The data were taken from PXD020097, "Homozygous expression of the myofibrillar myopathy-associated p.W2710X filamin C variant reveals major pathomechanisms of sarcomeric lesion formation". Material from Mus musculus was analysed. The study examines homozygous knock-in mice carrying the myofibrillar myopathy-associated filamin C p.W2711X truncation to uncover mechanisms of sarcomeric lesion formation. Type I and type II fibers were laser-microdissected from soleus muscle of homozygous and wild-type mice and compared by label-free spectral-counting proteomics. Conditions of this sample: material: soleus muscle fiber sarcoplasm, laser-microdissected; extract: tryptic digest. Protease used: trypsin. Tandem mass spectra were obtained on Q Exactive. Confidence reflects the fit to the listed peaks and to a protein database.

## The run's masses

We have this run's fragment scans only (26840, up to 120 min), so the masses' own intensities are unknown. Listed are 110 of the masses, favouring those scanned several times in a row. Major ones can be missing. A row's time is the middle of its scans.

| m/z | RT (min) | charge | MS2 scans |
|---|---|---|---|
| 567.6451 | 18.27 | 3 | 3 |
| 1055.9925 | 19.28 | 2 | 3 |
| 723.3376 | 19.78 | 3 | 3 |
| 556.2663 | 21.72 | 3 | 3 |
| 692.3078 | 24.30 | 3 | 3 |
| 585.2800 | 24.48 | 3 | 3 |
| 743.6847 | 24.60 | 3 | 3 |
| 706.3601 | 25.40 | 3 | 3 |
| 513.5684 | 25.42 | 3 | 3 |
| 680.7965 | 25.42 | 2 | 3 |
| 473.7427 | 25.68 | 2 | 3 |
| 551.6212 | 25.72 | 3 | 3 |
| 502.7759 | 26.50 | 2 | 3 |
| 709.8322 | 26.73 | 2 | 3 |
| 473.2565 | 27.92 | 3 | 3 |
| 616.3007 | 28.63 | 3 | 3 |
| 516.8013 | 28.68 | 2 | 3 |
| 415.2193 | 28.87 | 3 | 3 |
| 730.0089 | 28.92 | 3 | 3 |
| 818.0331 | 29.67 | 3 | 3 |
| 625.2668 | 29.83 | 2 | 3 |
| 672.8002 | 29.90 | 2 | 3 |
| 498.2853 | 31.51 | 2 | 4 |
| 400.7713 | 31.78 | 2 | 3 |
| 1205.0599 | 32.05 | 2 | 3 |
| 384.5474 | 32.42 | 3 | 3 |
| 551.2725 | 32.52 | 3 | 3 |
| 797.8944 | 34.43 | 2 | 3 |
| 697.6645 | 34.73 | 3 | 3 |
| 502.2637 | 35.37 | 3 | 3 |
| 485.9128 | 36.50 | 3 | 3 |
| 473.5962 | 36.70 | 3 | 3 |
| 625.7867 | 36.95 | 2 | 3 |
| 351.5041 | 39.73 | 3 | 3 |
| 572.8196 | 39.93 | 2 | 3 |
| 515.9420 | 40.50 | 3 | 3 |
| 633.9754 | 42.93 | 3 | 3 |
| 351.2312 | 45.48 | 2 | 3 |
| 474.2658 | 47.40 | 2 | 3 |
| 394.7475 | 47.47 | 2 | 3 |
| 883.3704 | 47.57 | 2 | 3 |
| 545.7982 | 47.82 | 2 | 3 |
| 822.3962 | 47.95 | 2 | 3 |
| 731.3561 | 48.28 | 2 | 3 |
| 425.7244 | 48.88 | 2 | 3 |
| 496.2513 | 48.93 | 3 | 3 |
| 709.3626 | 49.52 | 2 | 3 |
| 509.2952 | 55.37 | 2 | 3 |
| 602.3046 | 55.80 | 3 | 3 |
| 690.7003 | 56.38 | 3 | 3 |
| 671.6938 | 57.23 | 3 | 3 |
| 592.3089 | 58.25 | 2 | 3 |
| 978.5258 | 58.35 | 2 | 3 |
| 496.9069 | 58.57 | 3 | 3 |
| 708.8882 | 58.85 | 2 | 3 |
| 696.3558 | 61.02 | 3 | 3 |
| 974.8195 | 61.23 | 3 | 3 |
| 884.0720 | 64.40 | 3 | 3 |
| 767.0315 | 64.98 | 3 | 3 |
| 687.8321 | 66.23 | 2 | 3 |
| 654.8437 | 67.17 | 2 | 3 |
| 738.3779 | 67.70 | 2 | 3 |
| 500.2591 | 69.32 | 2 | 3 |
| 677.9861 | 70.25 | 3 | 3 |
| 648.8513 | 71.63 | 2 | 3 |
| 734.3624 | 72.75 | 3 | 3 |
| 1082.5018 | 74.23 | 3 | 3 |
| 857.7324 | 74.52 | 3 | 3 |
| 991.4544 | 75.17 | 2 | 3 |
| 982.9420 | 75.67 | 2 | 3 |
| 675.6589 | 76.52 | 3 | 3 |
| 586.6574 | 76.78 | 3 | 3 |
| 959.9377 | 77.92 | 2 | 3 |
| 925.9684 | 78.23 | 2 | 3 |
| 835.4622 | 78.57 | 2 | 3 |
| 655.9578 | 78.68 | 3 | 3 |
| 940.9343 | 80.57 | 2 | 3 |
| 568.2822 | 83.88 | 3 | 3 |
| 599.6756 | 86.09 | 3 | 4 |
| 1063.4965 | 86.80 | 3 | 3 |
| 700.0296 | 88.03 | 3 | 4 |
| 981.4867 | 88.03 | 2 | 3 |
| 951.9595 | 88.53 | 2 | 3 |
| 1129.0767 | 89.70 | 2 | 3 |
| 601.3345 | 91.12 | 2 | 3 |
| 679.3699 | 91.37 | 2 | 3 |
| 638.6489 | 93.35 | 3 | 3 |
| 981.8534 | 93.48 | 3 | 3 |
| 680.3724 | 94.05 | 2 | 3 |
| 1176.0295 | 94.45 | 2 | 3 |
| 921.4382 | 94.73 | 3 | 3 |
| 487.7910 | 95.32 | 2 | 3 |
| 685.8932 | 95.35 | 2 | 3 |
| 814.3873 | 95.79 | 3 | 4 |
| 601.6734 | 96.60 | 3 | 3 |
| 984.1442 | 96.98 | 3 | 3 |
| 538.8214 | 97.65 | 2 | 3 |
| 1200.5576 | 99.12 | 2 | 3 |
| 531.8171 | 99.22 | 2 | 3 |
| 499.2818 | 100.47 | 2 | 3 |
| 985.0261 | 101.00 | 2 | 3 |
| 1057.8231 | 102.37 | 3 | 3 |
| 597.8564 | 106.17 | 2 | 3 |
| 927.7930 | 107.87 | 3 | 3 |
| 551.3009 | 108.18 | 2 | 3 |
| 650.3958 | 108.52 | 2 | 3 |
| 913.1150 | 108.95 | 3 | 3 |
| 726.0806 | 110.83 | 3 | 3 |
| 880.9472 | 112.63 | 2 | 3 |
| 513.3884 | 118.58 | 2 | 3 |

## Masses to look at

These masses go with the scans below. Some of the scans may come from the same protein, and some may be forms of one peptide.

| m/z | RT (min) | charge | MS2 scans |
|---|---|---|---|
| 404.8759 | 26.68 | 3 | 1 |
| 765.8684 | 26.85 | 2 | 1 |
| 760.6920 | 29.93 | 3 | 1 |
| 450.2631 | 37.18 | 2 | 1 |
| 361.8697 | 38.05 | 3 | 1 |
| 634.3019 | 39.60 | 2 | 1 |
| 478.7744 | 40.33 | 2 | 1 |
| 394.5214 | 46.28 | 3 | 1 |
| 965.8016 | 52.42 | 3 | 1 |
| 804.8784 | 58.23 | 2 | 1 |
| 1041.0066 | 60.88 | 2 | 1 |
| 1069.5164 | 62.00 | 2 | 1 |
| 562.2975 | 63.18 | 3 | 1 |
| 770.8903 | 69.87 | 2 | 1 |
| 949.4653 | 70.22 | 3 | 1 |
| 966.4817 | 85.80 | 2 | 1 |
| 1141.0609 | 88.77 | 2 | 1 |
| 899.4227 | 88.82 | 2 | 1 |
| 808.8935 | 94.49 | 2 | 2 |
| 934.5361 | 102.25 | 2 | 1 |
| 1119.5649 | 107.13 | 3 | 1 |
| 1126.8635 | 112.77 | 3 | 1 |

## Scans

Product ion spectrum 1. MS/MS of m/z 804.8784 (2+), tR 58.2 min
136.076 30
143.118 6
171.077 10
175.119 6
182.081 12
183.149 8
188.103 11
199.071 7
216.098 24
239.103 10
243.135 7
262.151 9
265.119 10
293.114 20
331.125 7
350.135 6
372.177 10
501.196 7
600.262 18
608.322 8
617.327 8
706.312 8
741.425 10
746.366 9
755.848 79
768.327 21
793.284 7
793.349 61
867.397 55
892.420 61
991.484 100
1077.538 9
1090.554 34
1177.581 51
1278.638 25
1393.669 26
Sequence: NTDTSVVVSWEESR, probability 0.99
Peak identities: y1 at 175.119, a2 at 188.103, b2-NH3 at 199.071, b2 at 216.098, y2 at 262.151, b3 at 331.125, b5-H2O at 501.196, b6-H2O at 600.262, y5 at 706.312, y6 at 793.349, y7 at 892.420, y8 at 991.484, y9 at 1090.554, y10 at 1177.581, y11 at 1278.638, y12 at 1393.669

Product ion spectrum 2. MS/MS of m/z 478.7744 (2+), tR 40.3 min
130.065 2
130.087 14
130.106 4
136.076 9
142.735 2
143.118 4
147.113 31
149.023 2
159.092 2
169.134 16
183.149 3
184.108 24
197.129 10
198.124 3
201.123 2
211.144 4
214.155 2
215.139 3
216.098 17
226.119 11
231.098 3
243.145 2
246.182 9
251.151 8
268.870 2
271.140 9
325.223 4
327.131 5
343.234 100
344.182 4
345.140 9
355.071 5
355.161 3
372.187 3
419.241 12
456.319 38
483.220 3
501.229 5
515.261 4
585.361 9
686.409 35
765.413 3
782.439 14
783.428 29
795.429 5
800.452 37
Sequence: [Carbamidomethyl]-VNTELPVK, probability 0.90
Peak identities: y1-NH3 at 130.087, y1 at 147.113, int. PV-CO at 169.134, int. LP-CO at 183.149, int. PV at 197.129, int. LP at 211.144, int. NT at 216.098, int. TE at 231.098, a2 at 243.145, y2 at 246.182, b2 at 271.140, y3-H2O at 325.223, int. NTE-H2O at 327.131, y3 at 343.234, int. TEL at 344.182, int. NTE at 345.140, b3-NH3 at 355.161, b3 at 372.187, y4 at 456.319, b4-H2O at 483.220, b4 at 501.229, y5 at 585.361, y6 at 686.409, y7-H2O at 782.439, y7-NH3 at 783.428, y7 at 800.452

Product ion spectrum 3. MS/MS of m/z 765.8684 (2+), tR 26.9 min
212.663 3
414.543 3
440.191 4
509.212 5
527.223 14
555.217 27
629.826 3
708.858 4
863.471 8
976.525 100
Sequence: DGTSGHP[Oxidation]GPIGPP[Oxidation]GPR, probability 0.30
Peak identities: a6 at 527.223, b6 at 555.217, y9 at 863.471, y10 at 976.525

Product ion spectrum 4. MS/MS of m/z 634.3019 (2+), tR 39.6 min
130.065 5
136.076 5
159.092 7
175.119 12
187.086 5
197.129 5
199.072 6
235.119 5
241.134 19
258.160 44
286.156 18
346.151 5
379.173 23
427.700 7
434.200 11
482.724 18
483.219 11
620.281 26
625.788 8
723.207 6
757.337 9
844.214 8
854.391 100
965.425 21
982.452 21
Sequence: WVQPHWSGDR, probability 0.99
Peak identities: immonium W at 159.092, y1 at 175.119, int. PH at 235.119, a2 at 258.160, b2 at 286.156, y6++ at 379.173, y7++ at 427.700, y4 at 434.200, y8-H2O++ at 482.724, y8-NH3++ at 483.219, y5 at 620.281, precursor-NH3++ at 625.788, y6 at 757.337, y7 at 854.391, y8-NH3 at 965.425, y8 at 982.452

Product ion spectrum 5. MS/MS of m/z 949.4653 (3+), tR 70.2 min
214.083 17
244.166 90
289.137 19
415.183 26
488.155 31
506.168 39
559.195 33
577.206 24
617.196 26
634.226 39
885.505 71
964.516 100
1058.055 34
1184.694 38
Sequence: [Carbamidomethyl]-C[Carbamidomethyl]SNSAGVGEPSETTEVTVVGDKLDIPK, probability 0.40
Peak identities: y2 at 244.166, int. PSET at 415.183, b4-H2O at 488.155, b4 at 506.168, b5-H2O at 559.195, b5 at 577.206, b6-NH3 at 617.196, b6 at 634.226, y8 at 885.505, y18++ at 964.516, y11 at 1184.694

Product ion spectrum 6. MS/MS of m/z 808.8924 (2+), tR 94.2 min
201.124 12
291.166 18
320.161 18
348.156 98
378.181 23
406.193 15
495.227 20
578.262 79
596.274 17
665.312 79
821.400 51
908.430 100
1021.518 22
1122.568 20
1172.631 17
Sequence: [Formyl]-TAFFTISGVSTADSGK, probability 0.90
Peak identities: int. IS at 201.124, y3 at 291.166, a3 at 320.161, b3 at 348.156, y4 at 406.193, b4 at 495.227, b5-H2O at 578.262, b5 at 596.274, y7 at 665.312, y9 at 821.400, y10 at 908.430, y11 at 1021.518, y12 at 1122.568

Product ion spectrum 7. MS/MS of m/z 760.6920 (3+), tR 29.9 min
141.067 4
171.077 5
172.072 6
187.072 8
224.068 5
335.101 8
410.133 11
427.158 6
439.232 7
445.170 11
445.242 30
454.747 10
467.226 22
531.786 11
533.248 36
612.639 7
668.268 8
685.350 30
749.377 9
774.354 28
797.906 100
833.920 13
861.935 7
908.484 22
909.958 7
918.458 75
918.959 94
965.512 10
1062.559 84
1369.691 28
Sequence: GENGSP[Oxidation]GAPGAP[Oxidation]GHPGPP[Oxidation]GPVGPSGK, probability 0.35
Peak identities: int. P[Oxidation]G at 171.077, int. NG at 172.072, b2 at 187.072, b5-H2O at 427.158, b5 at 445.170, y5 at 445.242, y10++ at 454.747, int. P[Oxidation]GAPGA at 467.226, y12++ at 531.786, int. PGAP[Oxidation]GH at 533.248, b8-H2O at 668.268, y15++ at 685.350, y17++ at 749.377, y18++ at 797.906, y20++ at 861.935, y10 at 908.484, y21++ at 918.458, y21++ iso1 at 918.959, y11 at 965.512, y12 at 1062.559, y15 at 1369.691

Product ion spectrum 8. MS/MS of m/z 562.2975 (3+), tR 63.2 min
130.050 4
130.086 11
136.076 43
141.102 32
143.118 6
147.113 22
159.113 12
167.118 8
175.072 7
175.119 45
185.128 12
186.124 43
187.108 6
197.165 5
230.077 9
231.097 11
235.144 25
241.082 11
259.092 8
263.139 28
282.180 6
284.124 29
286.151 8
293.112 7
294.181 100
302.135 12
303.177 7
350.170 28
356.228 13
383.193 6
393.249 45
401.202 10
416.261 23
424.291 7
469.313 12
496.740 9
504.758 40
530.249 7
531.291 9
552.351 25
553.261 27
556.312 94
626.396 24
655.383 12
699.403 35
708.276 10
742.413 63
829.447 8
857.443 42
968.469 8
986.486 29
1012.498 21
Sequence: [Carbamidomethyl]-KLGLTEEDSVYVFK, probability 0.85
Peak identities: y1-NH3 at 130.086, immonium Y at 136.076, b2-H2O++ at 141.102, y1 at 147.113, int. SV-CO at 159.113, b1 at 186.124, int. SV at 187.108, int. TE at 231.097, int. VY-CO at 235.144, int. EE-H2O at 241.082, int. EE at 259.092, int. VY at 263.139, b2-NH3 at 282.180, int. DSV-H2O at 284.124, y2 at 294.181, int. DSV at 302.135, int. SVY at 350.170, b3 at 356.228, y3 at 393.249, int. GLTE at 401.202, b4 at 469.313, b5-H2O at 552.351, y4 at 556.312, y5 at 655.383, b6 at 699.403, y6 at 742.413, y7 at 857.443, y8-H2O at 968.469, y8 at 986.486, b9-H2O at 1012.498

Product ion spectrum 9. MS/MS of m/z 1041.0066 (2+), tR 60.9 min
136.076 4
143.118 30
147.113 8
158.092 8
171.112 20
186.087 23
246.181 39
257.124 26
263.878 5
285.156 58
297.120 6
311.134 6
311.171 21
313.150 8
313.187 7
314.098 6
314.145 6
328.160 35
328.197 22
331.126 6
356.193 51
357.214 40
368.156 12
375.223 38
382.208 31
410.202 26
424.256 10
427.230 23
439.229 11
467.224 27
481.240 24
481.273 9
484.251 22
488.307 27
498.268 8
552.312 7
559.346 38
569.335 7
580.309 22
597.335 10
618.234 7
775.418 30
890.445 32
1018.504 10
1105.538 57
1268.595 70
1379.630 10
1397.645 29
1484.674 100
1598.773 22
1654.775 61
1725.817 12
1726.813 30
Sequence: AVNAAGLSEYSQDSEAIEVK, probability 0.99
Peak identities: immonium Y at 136.076, a2 at 143.118, y1 at 147.113, int. NA-CO at 158.092, b2 at 171.112, int. NA at 186.087, y2 at 246.181, int. NAA at 257.124, b3 at 285.156, int. AAGL at 313.187, int. NAAG at 314.145, a4 at 328.197, int. SQD at 331.126, b4 at 356.193, y3-H2O at 357.214, y3 at 375.223, b5-NH3 at 410.202, b5 at 427.230, b6-NH3 at 467.224, b6 at 484.251, y4 at 488.307, y5 at 559.346, b7-NH3 at 580.309, b7 at 597.335, y7 at 775.418, y8 at 890.445, y9 at 1018.504, y10 at 1105.538, y11 at 1268.595, y12-H2O at 1379.630, y12 at 1397.645, y13 at 1484.674, y15 at 1654.775, y16 at 1725.817

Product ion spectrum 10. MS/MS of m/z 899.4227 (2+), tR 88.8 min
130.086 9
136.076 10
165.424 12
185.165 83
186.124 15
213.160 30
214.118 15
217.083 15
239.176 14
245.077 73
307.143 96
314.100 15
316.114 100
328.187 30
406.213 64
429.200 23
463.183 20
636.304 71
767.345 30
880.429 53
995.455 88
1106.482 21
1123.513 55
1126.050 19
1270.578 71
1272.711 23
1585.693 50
Sequence: LVDEAFQDLMTEVC[Carbamidomethyl]K, probability 0.99
Peak identities: y1-NH3 at 130.086, a2 at 185.165, b2 at 213.160, int. DE-CO at 217.083, int. DE at 245.077, y2 at 307.143, int. DEA at 316.114, b3 at 328.187, y3 at 406.213, int. DEAF at 463.183, y5 at 636.304, y6 at 767.345, y7 at 880.429, y8 at 995.455, y9-NH3 at 1106.482, y9 at 1123.513, y10 at 1270.578, y13 at 1585.693

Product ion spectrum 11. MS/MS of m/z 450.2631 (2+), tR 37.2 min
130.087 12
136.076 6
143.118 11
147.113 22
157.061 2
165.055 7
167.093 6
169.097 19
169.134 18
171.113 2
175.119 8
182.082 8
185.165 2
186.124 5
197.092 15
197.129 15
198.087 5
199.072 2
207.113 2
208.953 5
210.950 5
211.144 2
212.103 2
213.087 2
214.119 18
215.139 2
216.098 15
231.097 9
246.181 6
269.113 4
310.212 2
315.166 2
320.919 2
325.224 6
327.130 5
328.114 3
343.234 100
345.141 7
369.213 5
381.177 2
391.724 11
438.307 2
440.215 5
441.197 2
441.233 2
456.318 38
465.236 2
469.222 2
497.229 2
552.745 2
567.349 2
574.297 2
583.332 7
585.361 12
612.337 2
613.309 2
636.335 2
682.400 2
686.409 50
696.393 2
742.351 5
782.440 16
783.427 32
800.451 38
Against scan 2, the neutral mass is about 57.02 Da lighter. Shared peaks include that scan's y1, y2, y3, y4, y5, y6 and y7. Moved by the same mass: that scan's b2 to 214.119, b3 to 315.166.
Sequence: VNTELPVK, probability 0.99
Peak identities: y1-NH3 at 130.087, y1 at 147.113, int. PV-CO at 169.134, a2 at 186.124, b2-NH3 at 197.092, int. PV at 197.129, int. NT-H2O at 198.087, int. LP at 211.144, int. TE-H2O at 213.087, b2 at 214.119, int. NT at 216.098, int. TE at 231.097, y2 at 246.181, int. LPV at 310.212, b3 at 315.166, y3-H2O at 325.224, int. NTE-H2O at 327.130, y3 at 343.234, int. NTE at 345.141, y7-H2O++ at 391.724, y4-H2O at 438.307, int. TELP at 441.233, y4 at 456.318, y5-H2O at 567.349, y5 at 585.361, b6-H2O at 636.335, y6 at 686.409, y7-H2O at 782.440, y7-NH3 at 783.427, y7 at 800.451

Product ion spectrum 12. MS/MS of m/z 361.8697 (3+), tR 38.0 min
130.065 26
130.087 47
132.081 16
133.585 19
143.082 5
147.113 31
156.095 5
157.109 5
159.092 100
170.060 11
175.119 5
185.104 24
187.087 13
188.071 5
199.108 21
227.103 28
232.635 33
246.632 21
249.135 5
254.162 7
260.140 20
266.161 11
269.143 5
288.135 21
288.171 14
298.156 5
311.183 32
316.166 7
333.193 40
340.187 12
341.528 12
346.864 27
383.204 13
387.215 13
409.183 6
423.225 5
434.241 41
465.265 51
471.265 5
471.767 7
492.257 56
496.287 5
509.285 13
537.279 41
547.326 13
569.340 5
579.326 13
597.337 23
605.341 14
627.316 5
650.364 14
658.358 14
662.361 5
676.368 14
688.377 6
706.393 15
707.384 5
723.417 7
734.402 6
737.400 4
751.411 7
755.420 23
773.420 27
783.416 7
Sequence: GRPPT[Formyl]FPGVK, probability 0.35
Peak identities: y1-NH3 at 130.087, y1 at 147.113, b3++ at 156.095, b5-H2O++ at 260.140, b5++ at 269.143, b3 at 311.183, y7++ at 387.215, a5 at 509.285, b5 at 537.279, y5 at 547.326, int. PT[Formyl]FPGV at 627.316, y6-H2O at 658.358, y6 at 676.368, y7 at 773.420

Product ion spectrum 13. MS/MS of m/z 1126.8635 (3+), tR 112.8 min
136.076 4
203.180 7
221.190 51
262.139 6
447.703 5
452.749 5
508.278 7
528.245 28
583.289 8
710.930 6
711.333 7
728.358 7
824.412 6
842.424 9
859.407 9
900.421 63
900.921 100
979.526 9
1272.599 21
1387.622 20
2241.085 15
Sequence: unknown

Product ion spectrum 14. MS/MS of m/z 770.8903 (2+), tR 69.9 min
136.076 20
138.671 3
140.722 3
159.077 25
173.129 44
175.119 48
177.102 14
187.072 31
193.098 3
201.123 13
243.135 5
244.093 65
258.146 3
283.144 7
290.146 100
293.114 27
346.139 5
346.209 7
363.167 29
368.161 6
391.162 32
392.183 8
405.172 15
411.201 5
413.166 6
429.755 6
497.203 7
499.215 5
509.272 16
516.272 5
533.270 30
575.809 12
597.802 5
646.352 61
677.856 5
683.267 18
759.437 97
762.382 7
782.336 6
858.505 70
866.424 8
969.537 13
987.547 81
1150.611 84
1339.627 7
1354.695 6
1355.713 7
Sequence: DAGFYEVILKDDR, probability 0.90
Peak identities: immonium Y at 136.076, a2 at 159.077, y1 at 175.119, b2 at 187.072, b3 at 244.093, y2 at 290.146, int. YE at 293.114, a4 at 363.167, int. GFY at 368.161, b4 at 391.162, int. YEV at 392.183, y3 at 405.172, y7++ at 429.755, int. GFYE at 497.203, y4 at 533.270, y9++ at 575.809, y5 at 646.352, y11++ at 677.856, b6 at 683.267, y6 at 759.437, b7 at 782.336, y7 at 858.505, y8-H2O at 969.537, y8 at 987.547, y9 at 1150.611, y11 at 1354.695

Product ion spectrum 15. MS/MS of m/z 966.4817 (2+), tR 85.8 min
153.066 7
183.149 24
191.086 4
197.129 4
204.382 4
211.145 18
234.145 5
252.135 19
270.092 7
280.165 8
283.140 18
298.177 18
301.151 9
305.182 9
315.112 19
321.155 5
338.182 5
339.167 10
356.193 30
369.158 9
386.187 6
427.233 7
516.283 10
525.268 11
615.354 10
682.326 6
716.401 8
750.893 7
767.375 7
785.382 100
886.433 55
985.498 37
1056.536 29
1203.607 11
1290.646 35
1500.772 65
Sequence: GGVSMPLSFAVTPYGYASK, probability 0.99
Peak identities: int. PL-CO at 183.149, int. PL at 211.145, y2 at 234.145, int. PLS-H2O at 280.165, b4-H2O at 283.140, int. PLS at 298.177, b4 at 301.151, y3 at 305.182, int. PLSFA at 516.283, y5 at 525.268, int. PLSFAV at 615.354, y14++ at 750.893, y7-H2O at 767.375, y7 at 785.382, y8 at 886.433, y9 at 985.498, y10 at 1056.536, y11 at 1203.607, y12 at 1290.646, y14 at 1500.772

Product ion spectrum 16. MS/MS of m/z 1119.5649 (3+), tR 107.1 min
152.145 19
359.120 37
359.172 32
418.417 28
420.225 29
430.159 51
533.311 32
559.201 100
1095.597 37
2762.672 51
Sequence: [Carbamidomethyl]-DADAEIEGAPAAPLDVVSLDANKDYIIISWK, probability 0.40
Peak identities: b3 at 359.120, y3 at 420.225, b4 at 430.159, y4 at 533.311, b5 at 559.201

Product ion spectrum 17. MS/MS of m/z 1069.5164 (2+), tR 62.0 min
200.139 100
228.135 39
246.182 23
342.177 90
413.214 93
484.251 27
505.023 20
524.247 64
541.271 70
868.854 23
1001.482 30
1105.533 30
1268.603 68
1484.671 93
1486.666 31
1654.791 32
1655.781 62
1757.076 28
Sequence: [Carbamidomethyl]-AVNAAGLSEYSQDSEAIEVK, probability 0.40
Peak identities: a2 at 200.139, b2 at 228.135, y2 at 246.182, b3 at 342.177, b4 at 413.214, b5 at 484.251, b6-NH3 at 524.247, b6 at 541.271, y9-NH3 at 1001.482, y10 at 1105.533, y11 at 1268.603, y13 at 1484.671, y15 at 1654.791, y15 iso1 at 1655.781

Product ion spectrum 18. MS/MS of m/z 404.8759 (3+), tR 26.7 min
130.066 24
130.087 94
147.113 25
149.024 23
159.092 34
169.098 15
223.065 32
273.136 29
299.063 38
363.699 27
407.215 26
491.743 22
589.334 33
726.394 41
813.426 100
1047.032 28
Sequence: VNWSHNGTGIK, probability 0.90
Peak identities: y1-NH3 at 130.087, y1 at 147.113, immonium W at 159.092, y7++ at 363.699, y8++ at 407.215, y9-NH3++ at 491.743, y6 at 589.334, y7 at 726.394, y8 at 813.426

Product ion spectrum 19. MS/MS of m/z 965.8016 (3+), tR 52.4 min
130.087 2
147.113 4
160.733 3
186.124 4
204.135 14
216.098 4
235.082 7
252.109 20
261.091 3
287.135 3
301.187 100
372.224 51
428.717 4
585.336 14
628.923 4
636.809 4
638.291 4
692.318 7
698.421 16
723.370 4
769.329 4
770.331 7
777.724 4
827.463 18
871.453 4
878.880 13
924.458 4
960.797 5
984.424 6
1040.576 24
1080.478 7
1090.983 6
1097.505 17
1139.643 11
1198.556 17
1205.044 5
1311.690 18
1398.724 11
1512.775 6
Sequence: NHKEEMSQLTGQNSGDVNVEINVAPGK, probability 0.99
Peak identities: y1-NH3 at 130.087, y1 at 147.113, y2-H2O at 186.124, y2 at 204.135, int. SQ at 216.098, b2-NH3 at 235.082, b2 at 252.109, int. EM at 261.091, int. TGQ at 287.135, y3 at 301.187, y4 at 372.224, y6 at 585.336, b5 at 638.291, b12++ at 692.318, y7 at 698.421, b6 at 769.329, y8 at 827.463, b16++ at 878.880, b8 at 984.424, y10 at 1040.576, b9-NH3 at 1080.478, b20-NH3++ at 1090.983, b9 at 1097.505, y11 at 1139.643, b10 at 1198.556, y13 at 1311.690, y14 at 1398.724, y15 at 1512.775

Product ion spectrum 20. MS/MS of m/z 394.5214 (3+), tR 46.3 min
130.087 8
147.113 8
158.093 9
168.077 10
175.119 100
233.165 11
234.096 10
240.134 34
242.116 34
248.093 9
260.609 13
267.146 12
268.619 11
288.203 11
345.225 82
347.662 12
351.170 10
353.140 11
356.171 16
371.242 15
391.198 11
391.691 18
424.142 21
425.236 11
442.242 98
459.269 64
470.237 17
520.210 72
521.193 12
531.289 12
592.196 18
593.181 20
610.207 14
Sequence: QGVDADINGLR + an aluminium ion in place of three protons (+23.958 Da) (site open), probability 0.90
Peak identities: a2 at 158.093, b2-H2O at 168.077, y1 at 175.119, b3-H2O at 267.146, y2 at 288.203, y3 at 345.225, y6-NH3++ at 347.662, y6++ at 356.171, y7++ at 391.691, int. D[Cation:Al]ING at 424.142, y4-NH3 at 442.242, y4 at 459.269, b6-H2O at 592.196, b6-NH3 at 593.181, b6 at 610.207

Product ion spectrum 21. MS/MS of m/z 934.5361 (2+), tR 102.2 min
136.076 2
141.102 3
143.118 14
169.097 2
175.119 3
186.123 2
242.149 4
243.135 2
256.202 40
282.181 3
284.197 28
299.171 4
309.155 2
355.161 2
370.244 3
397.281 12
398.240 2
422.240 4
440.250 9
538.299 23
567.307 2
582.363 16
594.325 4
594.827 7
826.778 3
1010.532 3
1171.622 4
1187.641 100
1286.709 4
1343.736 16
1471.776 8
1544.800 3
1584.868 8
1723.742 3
Sequence: [Carbamidomethyl]-LLLQGVPPNIIDSYLR, probability 0.40
Peak identities: immonium Y at 136.076, a1 at 143.118, y1 at 175.119, int. LQ at 242.149, a2 at 256.202, b2 at 284.197, int. LQG at 299.171, int. PPN at 309.155, b3 at 397.281, int. LQGV at 398.240, int. PPNI at 422.240, y4 at 538.299, b5 at 582.363, y10++ at 594.325, y10 at 1187.641, y11 at 1286.709, y12 at 1343.736, y14 at 1584.868

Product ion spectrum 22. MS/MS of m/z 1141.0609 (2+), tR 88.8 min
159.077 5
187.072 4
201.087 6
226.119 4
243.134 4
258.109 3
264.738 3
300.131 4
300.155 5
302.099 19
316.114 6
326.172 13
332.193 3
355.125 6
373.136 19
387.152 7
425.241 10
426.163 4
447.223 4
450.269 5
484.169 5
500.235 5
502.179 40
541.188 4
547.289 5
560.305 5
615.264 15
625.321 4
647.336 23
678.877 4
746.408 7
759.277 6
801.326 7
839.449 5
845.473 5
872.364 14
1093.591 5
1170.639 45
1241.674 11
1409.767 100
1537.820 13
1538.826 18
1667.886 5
Sequence: DADAEIEGAPAAPLDVVSLDANK, probability 0.99
Peak identities: a2 at 159.077, b2 at 187.072, int. AE at 201.087, int. GAP at 226.119, int. EI at 243.134, int. ADA at 258.109, int. IEG at 300.155, b3 at 302.099, int. DAE at 316.114, int. PLD at 326.172, y3 at 332.193, b4-H2O at 355.125, b4 at 373.136, int. ADAE at 387.152, int. PLDV at 425.241, y4 at 447.223, int. PAAPL at 450.269, b5-H2O at 484.169, b5 at 502.179, y5 at 560.305, b6 at 615.264, y6 at 647.336, y7 at 746.408, b8 at 801.326, y8 at 845.473, b9 at 872.364, y11 at 1170.639, y12 at 1241.674, y14 at 1409.767, y16 at 1537.820, y16 iso1 at 1538.826

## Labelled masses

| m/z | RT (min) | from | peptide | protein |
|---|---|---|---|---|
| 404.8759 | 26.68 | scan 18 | VNWSHNGTGIK | Myom1 |
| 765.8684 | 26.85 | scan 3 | DGTSGHP[Oxidation]GPIGPP[Oxidation]GPR (only a guess) | Col3a1, if the peptide is right |
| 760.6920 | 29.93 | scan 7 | GENGSP[Oxidation]GAPGAP[Oxidation]GHPGPP[Oxidation]GPVGPSGK (only a guess) | Col3a1, if the peptide is right |
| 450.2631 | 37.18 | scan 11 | VNTELPVK | Myom1 |
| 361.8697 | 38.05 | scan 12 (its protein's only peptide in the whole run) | GRPPT[Formyl]FPGVK (only a guess) | Kmt2a, if the peptide is right (rests on one peptide) |
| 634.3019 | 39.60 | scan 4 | WVQPHWSGDR | Myom1 |
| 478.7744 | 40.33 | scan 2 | [Carbamidomethyl]-VNTELPVK | Myom1 |
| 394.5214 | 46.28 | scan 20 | QGVDADINGLR + an aluminium ion in place of three protons (+23.958 Da) (site open) | KRT9 of Homo sapiens (or a close relative), a contaminant |
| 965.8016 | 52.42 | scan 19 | NHKEEMSQLTGQNSGDVNVEINVAPGK | KRT9 of Homo sapiens (or a close relative), a contaminant |
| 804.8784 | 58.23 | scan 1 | NTDTSVVVSWEESR | Myom1 |
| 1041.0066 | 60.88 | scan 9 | AVNAAGLSEYSQDSEAIEVK | Myom1 |
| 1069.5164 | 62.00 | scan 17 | [Carbamidomethyl]-AVNAAGLSEYSQDSEAIEVK (only a guess) | Myom1, if the peptide is right |
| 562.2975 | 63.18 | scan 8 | [Carbamidomethyl]-KLGLTEEDSVYVFK | Casq1 |
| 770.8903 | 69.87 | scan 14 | DAGFYEVILKDDR | Myom1 |
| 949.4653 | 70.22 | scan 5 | [Carbamidomethyl]-C[Carbamidomethyl]SNSAGVGEPSETTEVTVVGDKLDIPK (only a guess) | Myom1, if the peptide is right |
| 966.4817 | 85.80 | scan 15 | GGVSMPLSFAVTPYGYASK | Myom1 |
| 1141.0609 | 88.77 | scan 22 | DADAEIEGAPAAPLDVVSLDANK | Myom1 |
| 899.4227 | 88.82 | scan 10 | LVDEAFQDLMTEVC[Carbamidomethyl]K | Myom1 |
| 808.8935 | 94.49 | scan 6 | [Formyl]-TAFFTISGVSTADSGK | Myom1 |
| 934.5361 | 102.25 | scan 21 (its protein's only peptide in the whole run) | [Carbamidomethyl]-LLLQGVPPNIIDSYLR (only a guess) | Mybpc1, if the peptide is right (rests on one peptide) |
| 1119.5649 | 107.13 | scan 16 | [Carbamidomethyl]-DADAEIEGAPAAPLDVVSLDANKDYIIISWK (only a guess) | Myom1, if the peptide is right |
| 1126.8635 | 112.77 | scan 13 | no label | - |

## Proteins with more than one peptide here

- Scans 1, 2, 4, 6, 9, 10, 11, 14, 15, 18 and 22: 10 peptides of Myomesin-1 (Myom1, Q62234). These scans cover residues 364-382, 435-444, 481-503, 666-673, 730-743, 793-812, 1404-1416, 1425-1439, 1472-1482 and 1610-1625 of its 1667 residues. Scans 5, 16 and 17 may belong here too.
- Scans 19 and 20: 2 peptides of Keratin, type I cytoskeletal 9 (KRT9, P35527, Homo sapiens), a common contaminant. These scans cover residues 251-261 and 291-317 of its 623 residues.